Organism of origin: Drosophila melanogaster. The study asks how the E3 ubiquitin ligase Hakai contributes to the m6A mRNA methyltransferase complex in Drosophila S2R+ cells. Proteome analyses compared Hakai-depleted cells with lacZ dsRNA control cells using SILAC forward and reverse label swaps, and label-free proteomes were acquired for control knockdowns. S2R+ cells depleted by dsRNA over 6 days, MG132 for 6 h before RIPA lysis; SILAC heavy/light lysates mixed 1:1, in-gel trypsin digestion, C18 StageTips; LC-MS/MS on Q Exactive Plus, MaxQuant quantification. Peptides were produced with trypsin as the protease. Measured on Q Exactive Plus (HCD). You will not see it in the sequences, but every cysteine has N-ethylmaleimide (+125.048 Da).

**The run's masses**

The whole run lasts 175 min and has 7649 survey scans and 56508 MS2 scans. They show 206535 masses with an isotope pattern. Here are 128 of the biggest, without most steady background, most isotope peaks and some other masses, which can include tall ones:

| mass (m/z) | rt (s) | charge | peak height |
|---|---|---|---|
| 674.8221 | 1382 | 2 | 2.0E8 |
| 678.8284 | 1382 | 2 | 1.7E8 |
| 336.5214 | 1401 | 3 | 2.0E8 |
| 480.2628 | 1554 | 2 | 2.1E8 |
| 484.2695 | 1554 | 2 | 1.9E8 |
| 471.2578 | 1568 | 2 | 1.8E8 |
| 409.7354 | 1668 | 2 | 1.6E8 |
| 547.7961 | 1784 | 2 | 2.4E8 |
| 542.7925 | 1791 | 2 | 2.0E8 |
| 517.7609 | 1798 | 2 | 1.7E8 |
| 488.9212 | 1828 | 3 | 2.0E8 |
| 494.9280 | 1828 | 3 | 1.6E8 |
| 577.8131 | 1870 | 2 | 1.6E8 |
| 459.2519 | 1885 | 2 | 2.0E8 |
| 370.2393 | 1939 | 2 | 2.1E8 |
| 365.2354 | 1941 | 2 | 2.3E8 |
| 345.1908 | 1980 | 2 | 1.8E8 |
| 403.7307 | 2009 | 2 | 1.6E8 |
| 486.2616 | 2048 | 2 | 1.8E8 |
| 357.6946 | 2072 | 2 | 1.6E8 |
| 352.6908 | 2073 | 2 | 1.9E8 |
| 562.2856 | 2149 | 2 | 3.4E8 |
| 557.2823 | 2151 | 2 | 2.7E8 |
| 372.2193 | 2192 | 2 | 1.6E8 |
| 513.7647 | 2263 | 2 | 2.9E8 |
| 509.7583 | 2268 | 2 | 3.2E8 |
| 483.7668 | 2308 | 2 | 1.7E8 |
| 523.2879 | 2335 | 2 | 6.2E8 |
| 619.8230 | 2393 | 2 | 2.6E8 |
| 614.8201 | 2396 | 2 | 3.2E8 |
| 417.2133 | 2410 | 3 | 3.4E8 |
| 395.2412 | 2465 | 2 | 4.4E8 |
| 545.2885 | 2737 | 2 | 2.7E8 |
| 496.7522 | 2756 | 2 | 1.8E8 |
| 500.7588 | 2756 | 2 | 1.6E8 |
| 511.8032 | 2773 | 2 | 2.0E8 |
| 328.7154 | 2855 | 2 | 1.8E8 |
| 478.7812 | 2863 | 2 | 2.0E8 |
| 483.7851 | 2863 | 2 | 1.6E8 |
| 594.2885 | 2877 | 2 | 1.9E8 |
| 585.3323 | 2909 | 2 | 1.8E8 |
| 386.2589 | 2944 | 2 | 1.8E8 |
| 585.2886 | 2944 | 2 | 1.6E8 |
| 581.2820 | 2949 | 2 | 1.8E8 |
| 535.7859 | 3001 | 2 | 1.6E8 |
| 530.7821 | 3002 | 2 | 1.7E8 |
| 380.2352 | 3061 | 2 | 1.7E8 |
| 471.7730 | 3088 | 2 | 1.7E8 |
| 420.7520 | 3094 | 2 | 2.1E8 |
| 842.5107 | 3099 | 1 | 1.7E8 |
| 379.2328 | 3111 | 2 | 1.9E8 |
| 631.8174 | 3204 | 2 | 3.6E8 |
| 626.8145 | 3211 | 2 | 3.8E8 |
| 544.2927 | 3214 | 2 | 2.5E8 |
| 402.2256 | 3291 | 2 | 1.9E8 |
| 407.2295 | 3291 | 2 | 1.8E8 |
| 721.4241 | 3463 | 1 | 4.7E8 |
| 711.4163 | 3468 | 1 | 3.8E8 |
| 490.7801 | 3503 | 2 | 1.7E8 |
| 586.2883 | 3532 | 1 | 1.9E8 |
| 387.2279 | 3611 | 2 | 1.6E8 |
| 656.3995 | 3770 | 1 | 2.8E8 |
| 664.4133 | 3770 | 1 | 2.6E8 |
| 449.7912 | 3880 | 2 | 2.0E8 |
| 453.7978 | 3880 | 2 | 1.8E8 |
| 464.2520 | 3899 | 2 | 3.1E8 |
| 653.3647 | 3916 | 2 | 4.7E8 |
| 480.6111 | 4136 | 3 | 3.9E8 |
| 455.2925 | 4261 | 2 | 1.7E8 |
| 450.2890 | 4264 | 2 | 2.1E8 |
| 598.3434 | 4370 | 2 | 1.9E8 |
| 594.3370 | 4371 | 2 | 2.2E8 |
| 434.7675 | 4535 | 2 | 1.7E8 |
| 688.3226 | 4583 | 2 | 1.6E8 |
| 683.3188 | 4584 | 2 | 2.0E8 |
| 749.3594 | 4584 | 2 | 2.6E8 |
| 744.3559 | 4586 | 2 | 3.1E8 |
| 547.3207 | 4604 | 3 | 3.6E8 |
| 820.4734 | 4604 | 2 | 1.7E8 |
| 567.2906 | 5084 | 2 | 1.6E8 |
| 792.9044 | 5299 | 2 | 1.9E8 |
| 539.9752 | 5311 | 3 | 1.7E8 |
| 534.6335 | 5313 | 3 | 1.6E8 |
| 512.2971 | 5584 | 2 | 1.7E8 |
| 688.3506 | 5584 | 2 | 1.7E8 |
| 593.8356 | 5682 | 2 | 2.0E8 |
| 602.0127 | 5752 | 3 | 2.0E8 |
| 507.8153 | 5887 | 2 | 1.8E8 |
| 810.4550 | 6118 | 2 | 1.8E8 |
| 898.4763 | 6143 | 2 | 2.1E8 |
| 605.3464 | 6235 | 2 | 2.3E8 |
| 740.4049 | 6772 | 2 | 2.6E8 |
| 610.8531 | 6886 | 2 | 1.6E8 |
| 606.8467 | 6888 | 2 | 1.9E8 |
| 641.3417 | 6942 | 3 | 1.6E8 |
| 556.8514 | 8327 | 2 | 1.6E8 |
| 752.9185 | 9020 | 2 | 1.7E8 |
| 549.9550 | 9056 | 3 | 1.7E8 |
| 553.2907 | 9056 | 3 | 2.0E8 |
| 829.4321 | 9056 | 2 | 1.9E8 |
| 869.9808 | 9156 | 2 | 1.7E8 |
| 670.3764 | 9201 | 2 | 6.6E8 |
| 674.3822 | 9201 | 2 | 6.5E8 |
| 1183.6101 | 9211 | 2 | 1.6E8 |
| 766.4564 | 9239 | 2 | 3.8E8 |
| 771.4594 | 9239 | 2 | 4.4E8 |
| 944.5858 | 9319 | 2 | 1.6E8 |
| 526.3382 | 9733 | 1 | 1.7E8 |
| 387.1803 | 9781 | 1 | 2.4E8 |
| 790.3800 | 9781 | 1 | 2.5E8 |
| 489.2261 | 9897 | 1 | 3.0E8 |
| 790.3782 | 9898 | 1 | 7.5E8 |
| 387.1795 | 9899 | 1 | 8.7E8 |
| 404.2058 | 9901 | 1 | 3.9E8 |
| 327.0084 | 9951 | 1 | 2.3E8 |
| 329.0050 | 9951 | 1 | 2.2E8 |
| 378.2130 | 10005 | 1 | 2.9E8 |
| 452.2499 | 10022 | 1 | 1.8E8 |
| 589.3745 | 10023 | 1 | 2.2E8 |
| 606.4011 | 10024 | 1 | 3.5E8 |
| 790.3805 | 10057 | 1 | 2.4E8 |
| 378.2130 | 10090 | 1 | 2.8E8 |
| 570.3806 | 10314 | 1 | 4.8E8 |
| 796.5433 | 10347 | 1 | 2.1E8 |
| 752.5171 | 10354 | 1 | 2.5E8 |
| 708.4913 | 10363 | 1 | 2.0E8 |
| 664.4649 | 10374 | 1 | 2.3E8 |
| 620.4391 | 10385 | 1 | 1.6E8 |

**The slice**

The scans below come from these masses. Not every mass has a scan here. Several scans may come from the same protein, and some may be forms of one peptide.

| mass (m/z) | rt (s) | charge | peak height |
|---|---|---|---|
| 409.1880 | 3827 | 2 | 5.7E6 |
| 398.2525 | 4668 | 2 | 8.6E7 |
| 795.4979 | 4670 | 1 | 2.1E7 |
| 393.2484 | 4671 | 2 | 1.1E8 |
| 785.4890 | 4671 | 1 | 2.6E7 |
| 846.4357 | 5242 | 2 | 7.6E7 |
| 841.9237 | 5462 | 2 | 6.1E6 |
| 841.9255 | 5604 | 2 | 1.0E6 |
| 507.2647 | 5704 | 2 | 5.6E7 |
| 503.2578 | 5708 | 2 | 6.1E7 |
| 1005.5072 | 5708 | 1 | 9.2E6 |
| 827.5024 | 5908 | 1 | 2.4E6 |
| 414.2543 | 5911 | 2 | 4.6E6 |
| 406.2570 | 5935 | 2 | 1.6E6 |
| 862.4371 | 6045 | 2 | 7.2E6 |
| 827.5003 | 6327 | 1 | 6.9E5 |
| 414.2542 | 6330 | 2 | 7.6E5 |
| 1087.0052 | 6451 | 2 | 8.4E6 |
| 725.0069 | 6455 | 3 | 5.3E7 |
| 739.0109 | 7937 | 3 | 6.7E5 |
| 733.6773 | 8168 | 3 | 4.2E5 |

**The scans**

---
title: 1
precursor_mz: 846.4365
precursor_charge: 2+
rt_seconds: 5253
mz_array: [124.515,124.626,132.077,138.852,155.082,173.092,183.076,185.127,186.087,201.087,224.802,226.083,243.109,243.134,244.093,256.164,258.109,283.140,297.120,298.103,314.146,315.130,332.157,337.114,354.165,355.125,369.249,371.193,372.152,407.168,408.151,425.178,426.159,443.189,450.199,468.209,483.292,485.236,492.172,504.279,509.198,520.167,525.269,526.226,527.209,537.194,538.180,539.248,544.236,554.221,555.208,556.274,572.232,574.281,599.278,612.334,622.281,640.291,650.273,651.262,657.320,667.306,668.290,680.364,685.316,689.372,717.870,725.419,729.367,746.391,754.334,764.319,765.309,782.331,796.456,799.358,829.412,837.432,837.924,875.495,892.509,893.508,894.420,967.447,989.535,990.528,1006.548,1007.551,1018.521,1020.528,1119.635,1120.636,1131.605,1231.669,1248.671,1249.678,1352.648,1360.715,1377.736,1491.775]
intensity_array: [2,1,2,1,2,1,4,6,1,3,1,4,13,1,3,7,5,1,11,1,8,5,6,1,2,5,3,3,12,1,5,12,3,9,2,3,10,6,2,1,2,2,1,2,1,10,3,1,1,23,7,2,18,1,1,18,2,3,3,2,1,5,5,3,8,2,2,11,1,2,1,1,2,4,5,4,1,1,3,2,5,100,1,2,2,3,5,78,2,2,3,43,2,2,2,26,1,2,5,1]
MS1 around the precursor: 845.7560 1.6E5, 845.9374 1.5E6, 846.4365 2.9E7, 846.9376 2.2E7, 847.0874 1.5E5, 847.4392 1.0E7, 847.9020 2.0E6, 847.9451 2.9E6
Proposed peptide: EANQEINPALENLAR[Label:13C(6)15N(4)]
Chance of being right: 99%
Fragment matches: 173.09 = a2; 183.08 = b2-H2O; 185.13 = y1; 186.09 = internal-AN; 201.09 = b2; 226.08 = internal-EN-H2O; 243.11 = internal-NQ; 243.13 = internal-EI; 244.09 = internal-EN; 256.16 = y2; 258.11 = internal-QE; 283.14 = internal-NPA; 297.12 = b3-H2O; 298.10 = b3-NH3; 314.15 = internal-ANQ; 315.13 = b3; 369.25 = y3; 371.19 = internal-QEI; 372.15 = internal-NQE; 425.18 = b4-H2O; 426.16 = b4-NH3; 443.19 = b4; 483.29 = y4; 485.24 = internal-NQEI; 504.28 = y9++; 525.27 = internal-PALEN; 544.24 = a5; 554.22 = b5-H2O; 555.21 = b5-NH3; 572.23 = b5; 612.33 = y5; 657.32 = a6; 667.31 = b6-H2O; 668.29 = b6-NH3; 680.36 = y12-H2O++; 685.32 = b6; 689.37 = y12++; 725.42 = y6; 746.39 = y13++; 782.33 = b7-NH3; 796.46 = y7; 799.36 = b7; 837.43 = prec-H2O++; 837.92 = prec-NH3++; 875.50 = y8-H2O; 893.51 = y8; 967.45 = b9; 989.54 = y9-H2O; 990.53 = y9-NH3; 1007.55 = y9; 1120.64 = y10; 1231.67 = y11-H2O; 1249.68 = y11; 1360.72 = y12-NH3; 1377.74 = y12; 1491.78 = y13

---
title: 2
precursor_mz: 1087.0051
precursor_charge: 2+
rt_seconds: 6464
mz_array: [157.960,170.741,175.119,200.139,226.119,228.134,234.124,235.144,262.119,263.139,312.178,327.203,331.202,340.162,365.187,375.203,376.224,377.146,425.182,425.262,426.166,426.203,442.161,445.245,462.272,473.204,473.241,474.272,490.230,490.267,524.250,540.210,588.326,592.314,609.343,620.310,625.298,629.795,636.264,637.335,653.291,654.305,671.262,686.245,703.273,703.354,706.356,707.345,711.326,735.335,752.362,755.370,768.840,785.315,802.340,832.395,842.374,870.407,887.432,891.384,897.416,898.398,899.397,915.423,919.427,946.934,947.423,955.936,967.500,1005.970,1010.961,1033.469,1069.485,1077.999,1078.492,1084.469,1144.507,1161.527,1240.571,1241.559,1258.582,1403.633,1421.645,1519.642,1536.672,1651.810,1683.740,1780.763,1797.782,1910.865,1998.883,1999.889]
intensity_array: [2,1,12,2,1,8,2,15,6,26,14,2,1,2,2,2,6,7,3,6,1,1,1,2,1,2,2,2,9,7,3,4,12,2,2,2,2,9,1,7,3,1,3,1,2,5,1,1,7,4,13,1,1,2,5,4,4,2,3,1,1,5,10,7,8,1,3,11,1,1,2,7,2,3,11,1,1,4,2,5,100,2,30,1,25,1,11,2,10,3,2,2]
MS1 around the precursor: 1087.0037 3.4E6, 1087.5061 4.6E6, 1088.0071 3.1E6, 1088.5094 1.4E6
Proposed peptide: YVINFDYPQNSEDYIHR
Chance of being right: 99%
Fragment matches: 175.12 = y1; 200.14 = internal-IN-CO; 226.12 = internal-PQ; 228.13 = internal-IN; 234.12 = internal-NF-CO; 235.14 = a2; 262.12 = internal-NF; 263.14 = b2; 312.18 = y2; 327.20 = internal-VIN; 340.16 = internal-PQN; 375.20 = internal-INF; 376.22 = b3; 377.15 = internal-NFD; 425.26 = y3; 426.17 = internal-FDY; 462.27 = a4; 473.24 = b4-NH3; 474.27 = internal-VINF; 490.23 = internal-INFD; 490.27 = b4; 540.21 = internal-NFDY; 588.33 = y4; 609.34 = a5; 620.31 = b5-NH3; 629.80 = y10++; 637.34 = b5; 671.26 = internal-PQNSED; 703.35 = y5; 711.33 = y11++; 735.34 = b6-NH3; 752.36 = b6; 768.84 = y12++; 832.40 = y6; 842.37 = y13++; 887.43 = a7; 897.42 = b7-H2O; 898.40 = b7-NH3; 899.40 = y14++; 915.42 = b7; 919.43 = y7; 946.93 = y15-H2O++; 947.42 = y15-NH3++; 955.94 = y15++; 1033.47 = y8; 1078.00 = prec-H2O++; 1078.49 = prec-NH3++; 1144.51 = y9-NH3; 1161.53 = y9; 1240.57 = y10-H2O; 1241.56 = y10-NH3; 1258.58 = y10; 1403.63 = y11-H2O; 1421.65 = y11; 1519.64 = y12-NH3; 1536.67 = y12; 1683.74 = y13; 1780.76 = y14-NH3; 1797.78 = y14; 1910.87 = y15; 1998.88 = b16; 1999.89 = b16 iso1

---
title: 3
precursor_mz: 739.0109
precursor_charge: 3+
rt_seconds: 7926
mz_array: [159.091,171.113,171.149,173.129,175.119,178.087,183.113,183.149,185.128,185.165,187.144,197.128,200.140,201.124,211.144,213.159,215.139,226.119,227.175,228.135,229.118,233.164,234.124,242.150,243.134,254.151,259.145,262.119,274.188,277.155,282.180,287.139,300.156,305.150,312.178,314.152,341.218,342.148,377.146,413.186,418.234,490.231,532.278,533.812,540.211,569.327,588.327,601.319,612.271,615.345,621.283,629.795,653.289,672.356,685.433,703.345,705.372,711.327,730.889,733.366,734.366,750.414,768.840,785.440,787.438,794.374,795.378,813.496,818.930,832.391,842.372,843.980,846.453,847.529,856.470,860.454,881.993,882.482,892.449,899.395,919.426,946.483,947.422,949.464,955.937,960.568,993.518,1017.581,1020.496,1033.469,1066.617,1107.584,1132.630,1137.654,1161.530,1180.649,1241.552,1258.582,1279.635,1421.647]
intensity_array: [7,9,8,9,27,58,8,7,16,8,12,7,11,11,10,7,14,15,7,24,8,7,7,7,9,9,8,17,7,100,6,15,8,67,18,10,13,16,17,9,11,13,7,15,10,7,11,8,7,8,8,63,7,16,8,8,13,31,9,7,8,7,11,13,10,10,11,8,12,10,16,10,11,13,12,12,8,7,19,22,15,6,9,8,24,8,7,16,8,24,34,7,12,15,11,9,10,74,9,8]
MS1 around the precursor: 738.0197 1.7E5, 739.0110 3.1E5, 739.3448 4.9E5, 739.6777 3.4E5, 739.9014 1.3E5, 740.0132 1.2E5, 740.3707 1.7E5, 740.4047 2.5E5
Against scan 2, this peptide measures about 42.02 Da heavier. The peaks in common include that scan's y10, y10++, y11, y11++, y12++, y13++, y14++ and y15++. Shifted by that mass: that scan's b2 to 305.15, b3 to 418.23, b4 to 532.28, b6 to 794.37.
Proposed peptide: [Acetyl]-YVINFDYPQNSEDYIHR
Chance of being right: 80%
Fragment matches: 175.12 = y1; 178.09 = a1; 185.17 = internal-VI-CO; 200.14 = internal-IN-CO; 213.16 = internal-VI; 226.12 = internal-PQ; 228.14 = internal-IN; 234.12 = internal-NF-CO; 262.12 = internal-NF; 277.16 = a2; 287.14 = b2-H2O; 305.15 = b2; 312.18 = y2; 377.15 = internal-NFD; 418.23 = b3; 490.23 = internal-INFD; 532.28 = b4; 540.21 = internal-NFDY; 588.33 = y4; 621.28 = y10-NH3++; 629.80 = y10++; 711.33 = y11++; 768.84 = y12++; 794.37 = b6; 832.39 = y6; 842.37 = y13++; 899.40 = y14++; 919.43 = y7; 947.42 = y15-NH3++; 955.94 = y15++; 1033.47 = y8; 1161.53 = y9; 1241.55 = y10-NH3; 1258.58 = y10; 1421.65 = y11

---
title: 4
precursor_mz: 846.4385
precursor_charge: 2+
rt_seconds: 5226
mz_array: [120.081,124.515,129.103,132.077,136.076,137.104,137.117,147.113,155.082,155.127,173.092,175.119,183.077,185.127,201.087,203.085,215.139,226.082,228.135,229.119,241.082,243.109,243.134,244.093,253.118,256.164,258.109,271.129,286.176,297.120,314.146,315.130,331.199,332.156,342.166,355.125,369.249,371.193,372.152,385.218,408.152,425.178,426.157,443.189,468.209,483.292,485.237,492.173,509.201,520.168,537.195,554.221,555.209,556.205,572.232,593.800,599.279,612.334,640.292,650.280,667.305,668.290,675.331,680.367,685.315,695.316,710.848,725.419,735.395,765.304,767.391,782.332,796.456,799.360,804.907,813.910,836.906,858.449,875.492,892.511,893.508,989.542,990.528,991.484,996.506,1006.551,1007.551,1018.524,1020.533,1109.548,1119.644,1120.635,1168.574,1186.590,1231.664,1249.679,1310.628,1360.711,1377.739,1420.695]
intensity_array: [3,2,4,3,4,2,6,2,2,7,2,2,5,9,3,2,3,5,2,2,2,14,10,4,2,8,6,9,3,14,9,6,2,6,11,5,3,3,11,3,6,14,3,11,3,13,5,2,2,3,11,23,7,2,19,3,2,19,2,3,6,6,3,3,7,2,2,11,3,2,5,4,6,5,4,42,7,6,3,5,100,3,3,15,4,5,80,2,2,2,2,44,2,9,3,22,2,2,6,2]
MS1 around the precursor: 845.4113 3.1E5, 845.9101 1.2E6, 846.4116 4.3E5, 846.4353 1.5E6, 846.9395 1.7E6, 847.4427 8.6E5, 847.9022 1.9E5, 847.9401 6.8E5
The same precursor as scan 1 and at about the same time. Shared peaks include scan 1's y5, y6, y7, y8, y9, y10, y11 and y12.
Proposed peptide: EANQEINPALENLAR[Label:13C(6)15N(4)]
Chance of being right: 99%
Fragment matches: 173.09 = a2; 183.08 = b2-H2O; 185.13 = y1; 201.09 = b2; 215.14 = internal-EI-CO; 226.08 = internal-EN-H2O; 228.14 = internal-IN; 243.11 = internal-NQ; 243.13 = internal-EI; 244.09 = internal-EN; 256.16 = y2; 258.11 = internal-QE; 297.12 = b3-H2O; 314.15 = internal-ANQ; 315.13 = b3; 369.25 = y3; 371.19 = internal-QEI; 372.15 = internal-NQE; 425.18 = b4-H2O; 443.19 = b4; 483.29 = y4; 485.24 = internal-NQEI; 554.22 = b5-H2O; 555.21 = b5-NH3; 572.23 = b5; 612.33 = y5; 667.31 = b6-H2O; 668.29 = b6-NH3; 680.37 = y12-H2O++; 685.32 = b6; 725.42 = y6; 782.33 = b7-NH3; 796.46 = y7; 799.36 = b7; 875.49 = y8-H2O; 893.51 = y8; 989.54 = y9-H2O; 990.53 = y9-NH3; 1007.55 = y9; 1120.64 = y10; 1231.66 = y11-H2O; 1249.68 = y11; 1360.71 = y12-NH3; 1377.74 = y12

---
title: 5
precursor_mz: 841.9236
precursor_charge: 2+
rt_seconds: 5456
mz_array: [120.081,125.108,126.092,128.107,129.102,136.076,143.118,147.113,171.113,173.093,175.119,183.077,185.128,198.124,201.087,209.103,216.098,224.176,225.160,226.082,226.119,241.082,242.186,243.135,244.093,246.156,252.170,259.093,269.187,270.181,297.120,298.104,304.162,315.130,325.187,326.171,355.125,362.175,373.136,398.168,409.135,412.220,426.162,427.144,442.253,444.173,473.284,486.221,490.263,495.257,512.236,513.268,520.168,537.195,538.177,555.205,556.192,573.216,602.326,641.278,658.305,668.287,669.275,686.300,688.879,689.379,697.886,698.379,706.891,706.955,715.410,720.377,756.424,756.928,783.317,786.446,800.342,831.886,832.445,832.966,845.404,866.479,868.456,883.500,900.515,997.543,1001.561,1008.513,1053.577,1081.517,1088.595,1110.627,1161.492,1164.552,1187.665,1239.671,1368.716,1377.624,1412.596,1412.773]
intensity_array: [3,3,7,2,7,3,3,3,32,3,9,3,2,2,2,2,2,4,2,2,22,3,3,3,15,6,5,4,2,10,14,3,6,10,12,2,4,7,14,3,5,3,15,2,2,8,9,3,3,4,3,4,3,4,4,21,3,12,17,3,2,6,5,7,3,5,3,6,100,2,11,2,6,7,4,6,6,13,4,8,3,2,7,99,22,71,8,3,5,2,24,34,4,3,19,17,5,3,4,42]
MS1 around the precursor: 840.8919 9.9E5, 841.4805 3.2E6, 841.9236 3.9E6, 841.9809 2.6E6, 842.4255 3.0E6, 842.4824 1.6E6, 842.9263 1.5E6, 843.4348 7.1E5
Against scan 1, this peptide measures about 9.03 Da lighter. Recurring here: scan 1's b2 and b3. Moved by the same mass: that scan's y12 to 1368.72.
Proposed peptide: EANQ[Deamidated]EINPALENLAR
Chance of being right: 99%
Fragment matches: 173.09 = a2; 175.12 = y1; 183.08 = b2-H2O; 185.13 = internal-AL; 201.09 = b2; 216.10 = internal-NQ[Deamidated]-CO; 241.08 = internal-Q[Deamidated]E-H2O; 243.14 = internal-EI; 244.09 = internal-NQ[Deamidated]; 246.16 = y2; 259.09 = internal-Q[Deamidated]E; 297.12 = b3-H2O; 298.10 = b3-NH3; 315.13 = b3; 325.19 = internal-INP; 355.13 = internal-NQ[Deamidated]E-H2O; 373.14 = internal-NQ[Deamidated]E; 426.16 = b4-H2O; 427.14 = b4-NH3; 442.25 = y8++; 444.17 = b4; 473.28 = y4; 486.22 = internal-NQ[Deamidated]EI; 555.21 = b5-H2O; 556.19 = b5-NH3; 573.22 = b5; 602.33 = y5; 658.31 = a6; 668.29 = b6-H2O; 669.28 = b6-NH3; 686.30 = b6; 698.38 = y6-NH3; 715.41 = y6; 783.32 = b7-NH3; 786.45 = y7; 800.34 = b7; 866.48 = y8-NH3; 883.50 = y8; 997.54 = y9; 1081.52 = b10; 1110.63 = y10; 1239.67 = y11; 1368.72 = y12

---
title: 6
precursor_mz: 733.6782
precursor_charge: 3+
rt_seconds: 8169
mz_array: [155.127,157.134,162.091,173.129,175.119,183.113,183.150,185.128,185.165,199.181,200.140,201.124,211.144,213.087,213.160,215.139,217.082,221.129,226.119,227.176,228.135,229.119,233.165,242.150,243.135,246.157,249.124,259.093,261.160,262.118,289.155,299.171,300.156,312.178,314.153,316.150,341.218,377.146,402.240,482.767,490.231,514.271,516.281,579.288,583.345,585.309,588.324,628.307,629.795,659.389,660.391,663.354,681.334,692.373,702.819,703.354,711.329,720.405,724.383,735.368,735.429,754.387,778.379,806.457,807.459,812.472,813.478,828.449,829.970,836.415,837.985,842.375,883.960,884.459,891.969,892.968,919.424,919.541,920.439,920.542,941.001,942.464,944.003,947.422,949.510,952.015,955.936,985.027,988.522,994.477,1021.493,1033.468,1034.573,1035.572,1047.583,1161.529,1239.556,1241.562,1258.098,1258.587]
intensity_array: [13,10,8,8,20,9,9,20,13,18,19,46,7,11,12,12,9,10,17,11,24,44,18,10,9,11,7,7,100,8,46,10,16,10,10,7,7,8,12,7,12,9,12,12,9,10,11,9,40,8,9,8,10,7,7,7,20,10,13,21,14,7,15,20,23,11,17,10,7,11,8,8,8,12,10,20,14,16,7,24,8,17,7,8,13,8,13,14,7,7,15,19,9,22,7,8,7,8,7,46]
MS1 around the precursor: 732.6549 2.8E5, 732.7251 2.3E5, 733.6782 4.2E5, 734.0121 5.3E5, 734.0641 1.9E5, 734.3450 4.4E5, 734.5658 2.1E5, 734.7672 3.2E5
Compared with scan 2, this peptide measures about 26.02 Da heavier. Shared peaks include scan 2's y7, y8, y9, y10, y10++, y11++, y13++ and y15++. Shifted by that mass: that scan's b2 to 289.16, b3 to 402.24, b4 to 516.28, b5 to 663.35, b6 to 778.38.
Proposed peptide: [Delta:H(2)C(2)]-YVINFDYPQNSEDYIHR
Chance of being right: 85%
Fragment matches: 162.09 = a1; 175.12 = y1; 261.16 = a2; 289.16 = b2; 312.18 = y2; 377.15 = internal-NFD; 402.24 = b3; 490.23 = internal-INFD; 516.28 = b4; 588.32 = y4; 629.80 = y10++; 663.35 = b5; 702.82 = y11-NH3++; 703.35 = y5; 711.33 = y11++; 778.38 = b6; 842.38 = y13++; 919.42 = y7; 947.42 = y15-NH3++; 955.94 = y15++; 1033.47 = y8; 1161.53 = y9; 1241.56 = y10-NH3; 1258.59 = y10

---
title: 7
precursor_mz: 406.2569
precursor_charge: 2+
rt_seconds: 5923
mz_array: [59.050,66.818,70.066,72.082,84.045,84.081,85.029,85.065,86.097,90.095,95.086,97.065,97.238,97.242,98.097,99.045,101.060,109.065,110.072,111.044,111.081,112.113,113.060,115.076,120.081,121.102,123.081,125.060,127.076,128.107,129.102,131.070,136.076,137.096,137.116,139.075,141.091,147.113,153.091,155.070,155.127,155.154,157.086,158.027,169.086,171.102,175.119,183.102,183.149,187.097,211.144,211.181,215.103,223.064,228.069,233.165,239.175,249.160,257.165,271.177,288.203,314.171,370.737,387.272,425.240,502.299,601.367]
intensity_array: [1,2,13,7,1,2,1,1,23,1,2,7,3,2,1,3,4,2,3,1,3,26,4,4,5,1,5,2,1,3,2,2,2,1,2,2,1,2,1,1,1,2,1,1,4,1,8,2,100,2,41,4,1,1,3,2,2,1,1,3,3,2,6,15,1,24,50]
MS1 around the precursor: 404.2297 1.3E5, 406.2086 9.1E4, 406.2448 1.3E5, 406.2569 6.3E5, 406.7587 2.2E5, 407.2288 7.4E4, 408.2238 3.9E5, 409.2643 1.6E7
Proposed peptide: [Delta:H(2)C(2)]-ALVDVLR
Chance of being right: 75%
Fragment matches: 70.07 = a1; 72.08 = immonium V; 86.10 = immonium L/I; 175.12 = y1; 183.15 = a2; 211.14 = b2; 215.10 = internal-VD; 271.18 = y2-NH3; 288.20 = y2; 314.17 = internal-VDV; 387.27 = y3; 425.24 = b4; 502.30 = y4; 601.37 = y5

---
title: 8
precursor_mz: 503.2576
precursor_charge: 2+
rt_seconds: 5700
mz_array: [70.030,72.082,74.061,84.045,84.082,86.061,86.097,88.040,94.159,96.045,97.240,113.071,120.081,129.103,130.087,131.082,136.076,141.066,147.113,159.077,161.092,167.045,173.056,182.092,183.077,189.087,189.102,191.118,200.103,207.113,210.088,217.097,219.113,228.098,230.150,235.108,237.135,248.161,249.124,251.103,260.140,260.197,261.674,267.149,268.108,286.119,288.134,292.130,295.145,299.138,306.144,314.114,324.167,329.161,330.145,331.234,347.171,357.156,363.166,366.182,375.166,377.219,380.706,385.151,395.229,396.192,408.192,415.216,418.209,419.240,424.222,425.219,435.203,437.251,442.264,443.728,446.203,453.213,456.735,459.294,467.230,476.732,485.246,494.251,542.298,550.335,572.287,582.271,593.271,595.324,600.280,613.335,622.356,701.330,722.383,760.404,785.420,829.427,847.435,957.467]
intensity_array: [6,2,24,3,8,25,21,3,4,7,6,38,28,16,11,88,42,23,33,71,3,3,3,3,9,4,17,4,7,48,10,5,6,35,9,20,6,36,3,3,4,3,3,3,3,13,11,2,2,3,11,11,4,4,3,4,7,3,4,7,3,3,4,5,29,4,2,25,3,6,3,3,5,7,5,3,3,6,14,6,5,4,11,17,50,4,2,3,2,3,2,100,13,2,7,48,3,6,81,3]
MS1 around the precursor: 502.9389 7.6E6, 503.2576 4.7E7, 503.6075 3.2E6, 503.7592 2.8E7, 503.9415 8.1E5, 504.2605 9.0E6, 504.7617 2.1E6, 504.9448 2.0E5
Proposed peptide: GTSFAFFTK
Chance of being right: 99%
Fragment matches: 74.06 = immonium T; 84.08 = immonium K-NH3; 120.08 = immonium F; 129.10 = y1-H2O; 130.09 = y1-NH3; 131.08 = a2; 141.07 = b2-H2O; 147.11 = y1; 159.08 = b2; 161.09 = internal-TS-CO; 189.09 = internal-TS; 191.12 = internal-FA-CO; 207.11 = internal-SF-CO; 217.10 = internal-SF-H2O; 219.11 = internal-FA; 228.10 = b3-H2O; 230.15 = y2-H2O; 235.11 = internal-SF; 248.16 = y2; 249.12 = internal-FT; 267.15 = internal-FF-CO; 288.13 = internal-SFA-H2O; 295.15 = internal-FF; 306.14 = internal-SFA; 366.18 = internal-FAF; 375.17 = b4-H2O; 377.22 = y3-H2O; 380.71 = y6++; 395.23 = y3; 396.19 = internal-FFT; 415.22 = y7-H2O++; 424.22 = y7++; 446.20 = b5-H2O; 453.21 = internal-SFAF; 467.23 = internal-AFFT; 494.25 = prec-H2O++; 542.30 = y4; 593.27 = b6-H2O; 595.32 = y5-H2O; 613.34 = y5; 760.40 = y6; 829.43 = y7-H2O; 847.44 = y7
Looks chimeric with: VHSLLGDYYQAIK [z=3] - 237.14 = b2; 260.20 = y2; 324.17 = b3; 331.23 = y3; 437.25 = b4; 459.29 = y4; 550.34 = b5; 622.36 = y5; 722.38 = b7; 785.42 = y6; 957.47 = y8

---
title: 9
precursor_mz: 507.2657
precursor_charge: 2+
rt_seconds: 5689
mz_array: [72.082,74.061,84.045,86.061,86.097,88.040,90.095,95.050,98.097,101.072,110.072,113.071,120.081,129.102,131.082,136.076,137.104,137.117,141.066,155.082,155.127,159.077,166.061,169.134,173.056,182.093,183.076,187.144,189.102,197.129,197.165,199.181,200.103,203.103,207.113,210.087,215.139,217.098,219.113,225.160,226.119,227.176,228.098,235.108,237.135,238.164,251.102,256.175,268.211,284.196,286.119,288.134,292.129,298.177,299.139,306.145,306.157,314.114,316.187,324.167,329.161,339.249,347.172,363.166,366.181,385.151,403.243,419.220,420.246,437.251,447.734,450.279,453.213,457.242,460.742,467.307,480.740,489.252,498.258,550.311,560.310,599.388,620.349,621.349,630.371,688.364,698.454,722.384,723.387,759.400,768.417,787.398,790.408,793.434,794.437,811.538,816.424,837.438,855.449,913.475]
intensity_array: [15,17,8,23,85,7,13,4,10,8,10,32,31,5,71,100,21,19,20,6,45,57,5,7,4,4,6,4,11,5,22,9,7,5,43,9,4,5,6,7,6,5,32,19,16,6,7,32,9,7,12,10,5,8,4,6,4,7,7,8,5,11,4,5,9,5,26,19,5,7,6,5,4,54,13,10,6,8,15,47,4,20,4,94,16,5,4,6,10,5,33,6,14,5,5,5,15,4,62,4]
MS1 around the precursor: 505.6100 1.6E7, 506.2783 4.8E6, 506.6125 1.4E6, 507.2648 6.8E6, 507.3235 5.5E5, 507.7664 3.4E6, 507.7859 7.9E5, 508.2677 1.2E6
Against scan 8, this peptide measures about 8.02 Da heavier. Shared peaks include that scan's b2. Moved by the same mass: scan 8's y1 to 155.13, y2 to 256.18, y3 to 403.24, y4 to 550.31, y5 to 621.35.
Proposed peptide: GTSFAFFTK[Label:13C(6)15N(2)]
Chance of being right: 99%
Fragment matches: 74.06 = immonium T; 120.08 = immonium F; 131.08 = a2; 137.12 = y1-H2O; 141.07 = b2-H2O; 155.13 = y1; 159.08 = b2; 228.10 = b3-H2O; 238.16 = y2-H2O; 256.18 = y2; 288.13 = internal-SFA-H2O; 306.15 = internal-SFA; 366.18 = internal-FAF; 403.24 = y3; 419.22 = y7-H2O++; 453.21 = internal-SFAF; 498.26 = prec-H2O++; 550.31 = y4; 621.35 = y5; 768.42 = y6; 837.44 = y7-H2O; 855.45 = y7

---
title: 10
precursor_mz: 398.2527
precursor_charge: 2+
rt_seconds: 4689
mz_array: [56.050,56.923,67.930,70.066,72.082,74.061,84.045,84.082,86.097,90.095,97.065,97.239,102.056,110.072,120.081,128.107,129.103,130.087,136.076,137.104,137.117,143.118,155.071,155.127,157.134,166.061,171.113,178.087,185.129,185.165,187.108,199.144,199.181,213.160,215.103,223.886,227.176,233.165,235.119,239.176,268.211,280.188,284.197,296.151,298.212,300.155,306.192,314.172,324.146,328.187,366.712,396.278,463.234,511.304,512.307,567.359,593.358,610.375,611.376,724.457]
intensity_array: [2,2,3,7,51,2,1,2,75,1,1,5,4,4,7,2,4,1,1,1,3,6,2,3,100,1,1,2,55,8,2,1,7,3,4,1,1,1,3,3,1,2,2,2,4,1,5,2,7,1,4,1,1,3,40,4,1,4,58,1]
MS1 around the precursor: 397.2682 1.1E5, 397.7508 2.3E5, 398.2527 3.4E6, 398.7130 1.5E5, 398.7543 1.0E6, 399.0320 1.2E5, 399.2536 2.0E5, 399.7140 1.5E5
Proposed peptide: ALVDVLR[Label:13C(6)15N(4)]
Chance of being right: 95%
Fragment matches: 72.08 = immonium V; 86.10 = immonium L/I; 157.13 = a2; 185.13 = b2; 185.17 = internal-LV-CO; 187.11 = internal-VD-CO; 213.16 = internal-LV; 215.10 = internal-VD; 284.20 = b3; 298.21 = y2; 306.19 = y5++; 314.17 = internal-VDV; 328.19 = internal-LVD; 512.31 = y4; 611.38 = b6; 724.46 = y6

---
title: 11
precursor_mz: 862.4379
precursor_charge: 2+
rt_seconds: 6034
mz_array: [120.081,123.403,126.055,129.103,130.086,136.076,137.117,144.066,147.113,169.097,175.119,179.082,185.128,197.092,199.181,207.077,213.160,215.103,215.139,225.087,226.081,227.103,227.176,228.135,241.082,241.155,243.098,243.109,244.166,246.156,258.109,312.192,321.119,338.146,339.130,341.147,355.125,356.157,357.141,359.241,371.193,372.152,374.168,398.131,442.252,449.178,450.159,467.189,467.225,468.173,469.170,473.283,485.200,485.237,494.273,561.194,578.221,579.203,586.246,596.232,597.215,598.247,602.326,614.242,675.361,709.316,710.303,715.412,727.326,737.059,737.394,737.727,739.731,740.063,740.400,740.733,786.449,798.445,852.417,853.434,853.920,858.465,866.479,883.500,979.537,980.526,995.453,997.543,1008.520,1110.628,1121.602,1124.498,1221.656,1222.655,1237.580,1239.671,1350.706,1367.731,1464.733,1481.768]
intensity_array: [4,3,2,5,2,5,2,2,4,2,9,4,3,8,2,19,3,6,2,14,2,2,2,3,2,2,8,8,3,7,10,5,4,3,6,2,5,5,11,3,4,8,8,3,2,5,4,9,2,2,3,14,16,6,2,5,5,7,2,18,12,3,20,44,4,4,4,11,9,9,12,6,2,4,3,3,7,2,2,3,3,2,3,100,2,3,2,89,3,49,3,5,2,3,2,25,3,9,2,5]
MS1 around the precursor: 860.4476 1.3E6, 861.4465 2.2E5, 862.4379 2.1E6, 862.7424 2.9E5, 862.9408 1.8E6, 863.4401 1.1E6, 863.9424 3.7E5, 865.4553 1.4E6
Relative to scan 5, this peptide measures about 41.03 Da heavier. Shared peaks include that scan's y5, y6, y7, y8, y8++, y9, y10 and y11. Shifted by that mass: that scan's b4 to 485.20, b5 to 614.24, b6 to 727.33.
Proposed peptide: [Acetyl]-EANQEINPALENLAR
Chance of being right: 70%
Fragment matches: 144.07 = a1; 169.10 = internal-PA; 175.12 = y1; 185.13 = internal-AL; 215.10 = a2; 225.09 = b2-H2O; 228.14 = internal-IN; 243.10 = b2; 243.11 = internal-NQ; 246.16 = y2; 258.11 = internal-QE; 339.13 = b3-H2O; 357.14 = b3; 359.24 = y3; 371.19 = internal-QEI; 372.15 = internal-NQE; 442.25 = y8++; 467.19 = b4-H2O; 468.17 = b4-NH3; 473.28 = y4; 485.20 = b4; 485.24 = internal-NQEI; 586.25 = a5; 596.23 = b5-H2O; 597.22 = b5-NH3; 602.33 = y5; 614.24 = b5; 675.36 = y12-H2O++; 709.32 = b6-H2O; 710.30 = b6-NH3; 715.41 = y6; 727.33 = b6; 786.45 = y7; 853.43 = prec-H2O++; 853.92 = prec-NH3++; 866.48 = y8-NH3; 883.50 = y8; 979.54 = y9-H2O; 980.53 = y9-NH3; 997.54 = y9; 1110.63 = y10; 1221.66 = y11-H2O; 1222.66 = y11-NH3; 1239.67 = y11; 1350.71 = y12-NH3; 1367.73 = y12; 1464.73 = y13-NH3; 1481.77 = y13

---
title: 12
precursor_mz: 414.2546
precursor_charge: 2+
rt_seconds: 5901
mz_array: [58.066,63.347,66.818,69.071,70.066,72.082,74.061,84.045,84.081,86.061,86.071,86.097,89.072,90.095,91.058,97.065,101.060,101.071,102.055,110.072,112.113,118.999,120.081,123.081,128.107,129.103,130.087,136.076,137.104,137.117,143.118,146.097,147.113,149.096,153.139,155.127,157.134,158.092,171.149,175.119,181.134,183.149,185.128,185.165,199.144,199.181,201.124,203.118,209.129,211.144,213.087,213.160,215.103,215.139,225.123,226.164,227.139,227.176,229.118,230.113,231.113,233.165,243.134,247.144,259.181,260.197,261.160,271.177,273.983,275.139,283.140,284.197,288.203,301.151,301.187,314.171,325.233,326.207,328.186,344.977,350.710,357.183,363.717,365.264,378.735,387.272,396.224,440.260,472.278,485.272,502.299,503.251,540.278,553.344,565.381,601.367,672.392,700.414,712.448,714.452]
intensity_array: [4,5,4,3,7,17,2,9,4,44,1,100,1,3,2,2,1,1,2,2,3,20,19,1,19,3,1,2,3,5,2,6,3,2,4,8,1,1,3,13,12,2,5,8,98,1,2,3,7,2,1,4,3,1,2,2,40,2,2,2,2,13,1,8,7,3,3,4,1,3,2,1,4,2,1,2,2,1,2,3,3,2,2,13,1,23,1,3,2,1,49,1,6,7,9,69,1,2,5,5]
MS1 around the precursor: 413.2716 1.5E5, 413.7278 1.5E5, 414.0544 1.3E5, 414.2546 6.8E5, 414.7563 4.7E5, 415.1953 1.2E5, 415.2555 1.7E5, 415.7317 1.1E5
Proposed peptide: [Acetyl]-ALVDVLR
Chance of being right: 85%
Fragment matches: 72.08 = immonium V; 86.06 = a1; 86.10 = immonium L/I; 158.09 = y1-NH3; 175.12 = y1; 185.17 = internal-LV-CO; 199.14 = a2; 209.13 = b2-H2O; 213.16 = internal-LV; 215.10 = internal-VD; 227.14 = b2; 271.18 = y2-NH3; 288.20 = y2; 301.19 = y5++; 314.17 = internal-VDV; 326.21 = b3; 328.19 = internal-LVD; 387.27 = y3; 485.27 = y4-NH3; 502.30 = y4; 601.37 = y5; 714.45 = y6

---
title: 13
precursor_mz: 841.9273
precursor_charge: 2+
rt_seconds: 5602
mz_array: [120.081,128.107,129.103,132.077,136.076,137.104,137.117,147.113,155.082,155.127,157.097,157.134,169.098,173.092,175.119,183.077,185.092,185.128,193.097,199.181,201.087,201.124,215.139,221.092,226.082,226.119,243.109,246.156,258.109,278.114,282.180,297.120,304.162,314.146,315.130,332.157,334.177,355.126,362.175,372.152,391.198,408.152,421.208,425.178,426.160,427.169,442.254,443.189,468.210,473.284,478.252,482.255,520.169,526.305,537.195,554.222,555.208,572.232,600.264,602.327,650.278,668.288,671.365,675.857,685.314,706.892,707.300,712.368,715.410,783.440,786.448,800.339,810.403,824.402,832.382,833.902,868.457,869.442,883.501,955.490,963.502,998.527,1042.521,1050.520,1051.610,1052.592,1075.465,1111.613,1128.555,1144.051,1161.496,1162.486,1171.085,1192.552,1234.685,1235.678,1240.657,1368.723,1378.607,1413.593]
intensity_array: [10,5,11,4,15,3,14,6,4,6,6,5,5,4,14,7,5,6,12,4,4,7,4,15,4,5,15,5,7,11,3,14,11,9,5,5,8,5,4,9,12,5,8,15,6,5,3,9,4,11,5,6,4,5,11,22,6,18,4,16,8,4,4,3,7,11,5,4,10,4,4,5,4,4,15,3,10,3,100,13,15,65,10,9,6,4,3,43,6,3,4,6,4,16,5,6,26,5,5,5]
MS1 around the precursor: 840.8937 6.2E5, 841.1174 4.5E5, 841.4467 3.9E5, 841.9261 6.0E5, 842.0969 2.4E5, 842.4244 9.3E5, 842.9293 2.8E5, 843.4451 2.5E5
Same precursor as scan 5, but 2 min later. A modification may sit on another residue here, which would move the fragments between the two sites. The peaks in common include that scan's y2, y4, y5, y6, y7, y8, y8++ and y12.
Proposed peptide: EANQEIN[Deamidated]PALENLAR
Chance of being right: 99%
Fragment matches: 157.13 = internal-AL-CO; 169.10 = internal-PA; 173.09 = a2; 175.12 = y1; 183.08 = b2-H2O; 185.13 = internal-AL; 201.09 = b2; 243.11 = internal-NQ; 246.16 = y2; 258.11 = internal-QE; 282.18 = internal-PAL; 297.12 = b3-H2O; 314.15 = internal-ANQ; 315.13 = b3; 372.15 = internal-NQE; 425.18 = b4-H2O; 426.16 = b4-NH3; 442.25 = y8++; 443.19 = b4; 473.28 = y4; 554.22 = b5-H2O; 555.21 = b5-NH3; 572.23 = b5; 602.33 = y5; 668.29 = b6-NH3; 675.86 = y12-H2O++; 685.31 = b6; 715.41 = y6; 786.45 = y7; 800.34 = b7; 883.50 = y8; 998.53 = y9; 1111.61 = y10; 1192.55 = b11-H2O; 1240.66 = y11; 1368.72 = y12

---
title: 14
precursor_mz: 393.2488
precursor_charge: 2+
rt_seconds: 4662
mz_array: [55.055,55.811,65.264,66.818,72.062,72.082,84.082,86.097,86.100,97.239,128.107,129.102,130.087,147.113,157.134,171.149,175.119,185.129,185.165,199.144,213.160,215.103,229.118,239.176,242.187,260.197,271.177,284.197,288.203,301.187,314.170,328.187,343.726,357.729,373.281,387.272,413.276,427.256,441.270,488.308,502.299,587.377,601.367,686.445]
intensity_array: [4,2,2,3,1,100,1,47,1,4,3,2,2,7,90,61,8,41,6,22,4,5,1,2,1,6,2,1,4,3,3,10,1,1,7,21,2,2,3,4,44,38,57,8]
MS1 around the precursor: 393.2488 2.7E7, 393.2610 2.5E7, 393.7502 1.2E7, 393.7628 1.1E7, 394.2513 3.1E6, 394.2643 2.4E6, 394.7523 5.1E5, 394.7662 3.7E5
Compared with scan 10, the neutral mass is about 10.01 Da lighter. Recurring here: that scan's b2 and b3. Shifted by that mass, divided by the ion's charge: that scan's y2 to 288.20, y4 to 502.30, y5++ to 301.19.
Proposed peptide: ALVDVLR
Chance of being right: 99%
Fragment matches: 72.08 = immonium V; 86.10 = immonium L/I; 157.13 = a2; 175.12 = y1; 185.13 = b2; 185.17 = internal-LV-CO; 213.16 = internal-LV; 215.10 = internal-VD; 271.18 = y2-NH3; 284.20 = b3; 288.20 = y2; 301.19 = y5++; 314.17 = internal-VDV; 328.19 = internal-LVD; 357.73 = y6++; 387.27 = y3; 427.26 = internal-LVDV; 502.30 = y4; 601.37 = y5

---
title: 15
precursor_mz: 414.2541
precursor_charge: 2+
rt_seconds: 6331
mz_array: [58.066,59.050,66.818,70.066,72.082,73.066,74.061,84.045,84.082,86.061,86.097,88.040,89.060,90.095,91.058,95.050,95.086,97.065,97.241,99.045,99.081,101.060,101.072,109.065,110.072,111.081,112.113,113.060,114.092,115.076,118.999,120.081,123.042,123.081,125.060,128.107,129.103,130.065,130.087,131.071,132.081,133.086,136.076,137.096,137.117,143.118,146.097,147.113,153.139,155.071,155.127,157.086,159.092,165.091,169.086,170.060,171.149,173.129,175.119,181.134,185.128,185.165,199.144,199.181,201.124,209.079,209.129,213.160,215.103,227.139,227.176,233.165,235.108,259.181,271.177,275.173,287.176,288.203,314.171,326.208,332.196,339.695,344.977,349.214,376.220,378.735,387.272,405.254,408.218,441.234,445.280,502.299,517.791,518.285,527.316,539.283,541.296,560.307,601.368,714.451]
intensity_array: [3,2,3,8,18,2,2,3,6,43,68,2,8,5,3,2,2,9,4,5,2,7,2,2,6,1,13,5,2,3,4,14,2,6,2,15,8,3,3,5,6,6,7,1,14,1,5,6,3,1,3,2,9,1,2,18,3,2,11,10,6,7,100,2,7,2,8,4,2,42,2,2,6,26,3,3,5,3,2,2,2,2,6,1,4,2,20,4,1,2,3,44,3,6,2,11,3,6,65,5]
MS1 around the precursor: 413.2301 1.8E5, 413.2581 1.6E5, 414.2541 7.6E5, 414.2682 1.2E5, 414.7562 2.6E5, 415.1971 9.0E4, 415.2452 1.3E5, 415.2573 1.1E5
Same precursor as scan 12, but 7 min later. Recurring here: that scan's b2, b3, y1, y2, y3, y4, y5 and y6.
Proposed peptide: [Acetyl]-ALVDVLR
Chance of being right: 85%
Fragment matches: 72.08 = immonium V; 86.06 = a1; 86.10 = immonium L/I; 88.04 = immonium D; 175.12 = y1; 185.17 = internal-LV-CO; 199.14 = a2; 209.13 = b2-H2O; 213.16 = internal-LV; 215.10 = internal-VD; 227.14 = b2; 271.18 = y2-NH3; 288.20 = y2; 314.17 = internal-VDV; 326.21 = b3; 349.21 = y6-NH3++; 387.27 = y3; 441.23 = b4; 502.30 = y4; 601.37 = y5; 714.45 = y6

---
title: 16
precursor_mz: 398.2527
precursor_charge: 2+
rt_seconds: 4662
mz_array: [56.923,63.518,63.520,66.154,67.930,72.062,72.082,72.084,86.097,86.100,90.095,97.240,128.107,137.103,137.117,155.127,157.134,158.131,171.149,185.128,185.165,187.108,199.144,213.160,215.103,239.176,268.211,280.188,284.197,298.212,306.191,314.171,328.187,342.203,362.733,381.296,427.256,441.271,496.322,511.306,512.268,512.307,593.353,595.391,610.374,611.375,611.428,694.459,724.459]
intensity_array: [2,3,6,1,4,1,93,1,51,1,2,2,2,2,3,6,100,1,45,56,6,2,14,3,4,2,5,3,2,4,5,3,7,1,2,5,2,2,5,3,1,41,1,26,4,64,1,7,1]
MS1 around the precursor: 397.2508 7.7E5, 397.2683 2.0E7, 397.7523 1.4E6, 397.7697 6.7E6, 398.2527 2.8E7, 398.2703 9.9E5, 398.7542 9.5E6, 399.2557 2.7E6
Same precursor as scan 10 and at about the same time. Shared peaks include that scan's b2, b3, b6, y2, y4, y5++ and y6.
Proposed peptide: ALVDVLR[Label:13C(6)15N(4)]
Chance of being right: 95%
Fragment matches: 72.08 = immonium V; 86.10 = immonium L/I; 157.13 = a2; 185.13 = b2; 185.17 = internal-LV-CO; 187.11 = internal-VD-CO; 213.16 = internal-LV; 215.10 = internal-VD; 284.20 = b3; 298.21 = y2; 306.19 = y5++; 314.17 = internal-VDV; 328.19 = internal-LVD; 362.73 = y6++; 427.26 = internal-LVDV; 512.31 = y4; 611.38 = b6; 724.46 = y6

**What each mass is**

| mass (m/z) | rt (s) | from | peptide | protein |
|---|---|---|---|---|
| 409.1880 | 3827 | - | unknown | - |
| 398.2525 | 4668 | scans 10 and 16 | ALVDVLR[Label:13C(6)15N(4)] | Rm62 |
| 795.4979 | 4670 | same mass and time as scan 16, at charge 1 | ALVDVLR[Label:13C(6)15N(4)] | Rm62 |
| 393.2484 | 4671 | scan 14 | ALVDVLR | Rm62 |
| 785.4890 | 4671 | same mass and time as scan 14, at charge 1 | ALVDVLR | Rm62 |
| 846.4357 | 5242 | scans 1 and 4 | EANQEINPALENLAR[Label:13C(6)15N(4)] | Rm62 |
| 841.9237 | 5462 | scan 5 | EANQ[Deamidated]EINPALENLAR | Rm62 |
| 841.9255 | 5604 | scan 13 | EANQEIN[Deamidated]PALENLAR | Rm62 |
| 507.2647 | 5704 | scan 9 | GTSFAFFTK[Label:13C(6)15N(2)] | Rm62 |
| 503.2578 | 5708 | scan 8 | GTSFAFFTK | Rm62 |
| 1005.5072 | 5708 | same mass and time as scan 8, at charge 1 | GTSFAFFTK | Rm62 |
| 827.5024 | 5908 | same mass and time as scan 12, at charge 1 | [Acetyl]-ALVDVLR | Rm62 |
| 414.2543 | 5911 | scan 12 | [Acetyl]-ALVDVLR | Rm62 |
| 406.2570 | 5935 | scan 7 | [Delta:H(2)C(2)]-ALVDVLR (uncertain) | Rm62, if the peptide is right |
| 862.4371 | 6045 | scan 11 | [Acetyl]-EANQEINPALENLAR (uncertain) | Rm62, if the peptide is right |
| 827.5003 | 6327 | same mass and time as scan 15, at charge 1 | [Acetyl]-ALVDVLR | Rm62 |
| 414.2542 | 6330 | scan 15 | [Acetyl]-ALVDVLR | Rm62 |
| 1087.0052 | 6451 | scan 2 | YVINFDYPQNSEDYIHR | Rm62 |
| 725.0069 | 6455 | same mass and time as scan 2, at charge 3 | YVINFDYPQNSEDYIHR | Rm62 |
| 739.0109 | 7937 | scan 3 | [Acetyl]-YVINFDYPQNSEDYIHR (uncertain) | Rm62, if the peptide is right |
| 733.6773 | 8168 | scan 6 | [Delta:H(2)C(2)]-YVINFDYPQNSEDYIHR | Rm62 |

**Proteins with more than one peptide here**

- Scans 1, 2, 4, 5, 6, 8, 9, 10, 12, 13, 14, 15 and 16: 4 peptides of ATP-dependent RNA helicase p62 (Rm62, P19109). These scans cover residues 601-617, 628-636 and 644-665 of its 719 residues. Scans 3, 7 and 11 may belong here too.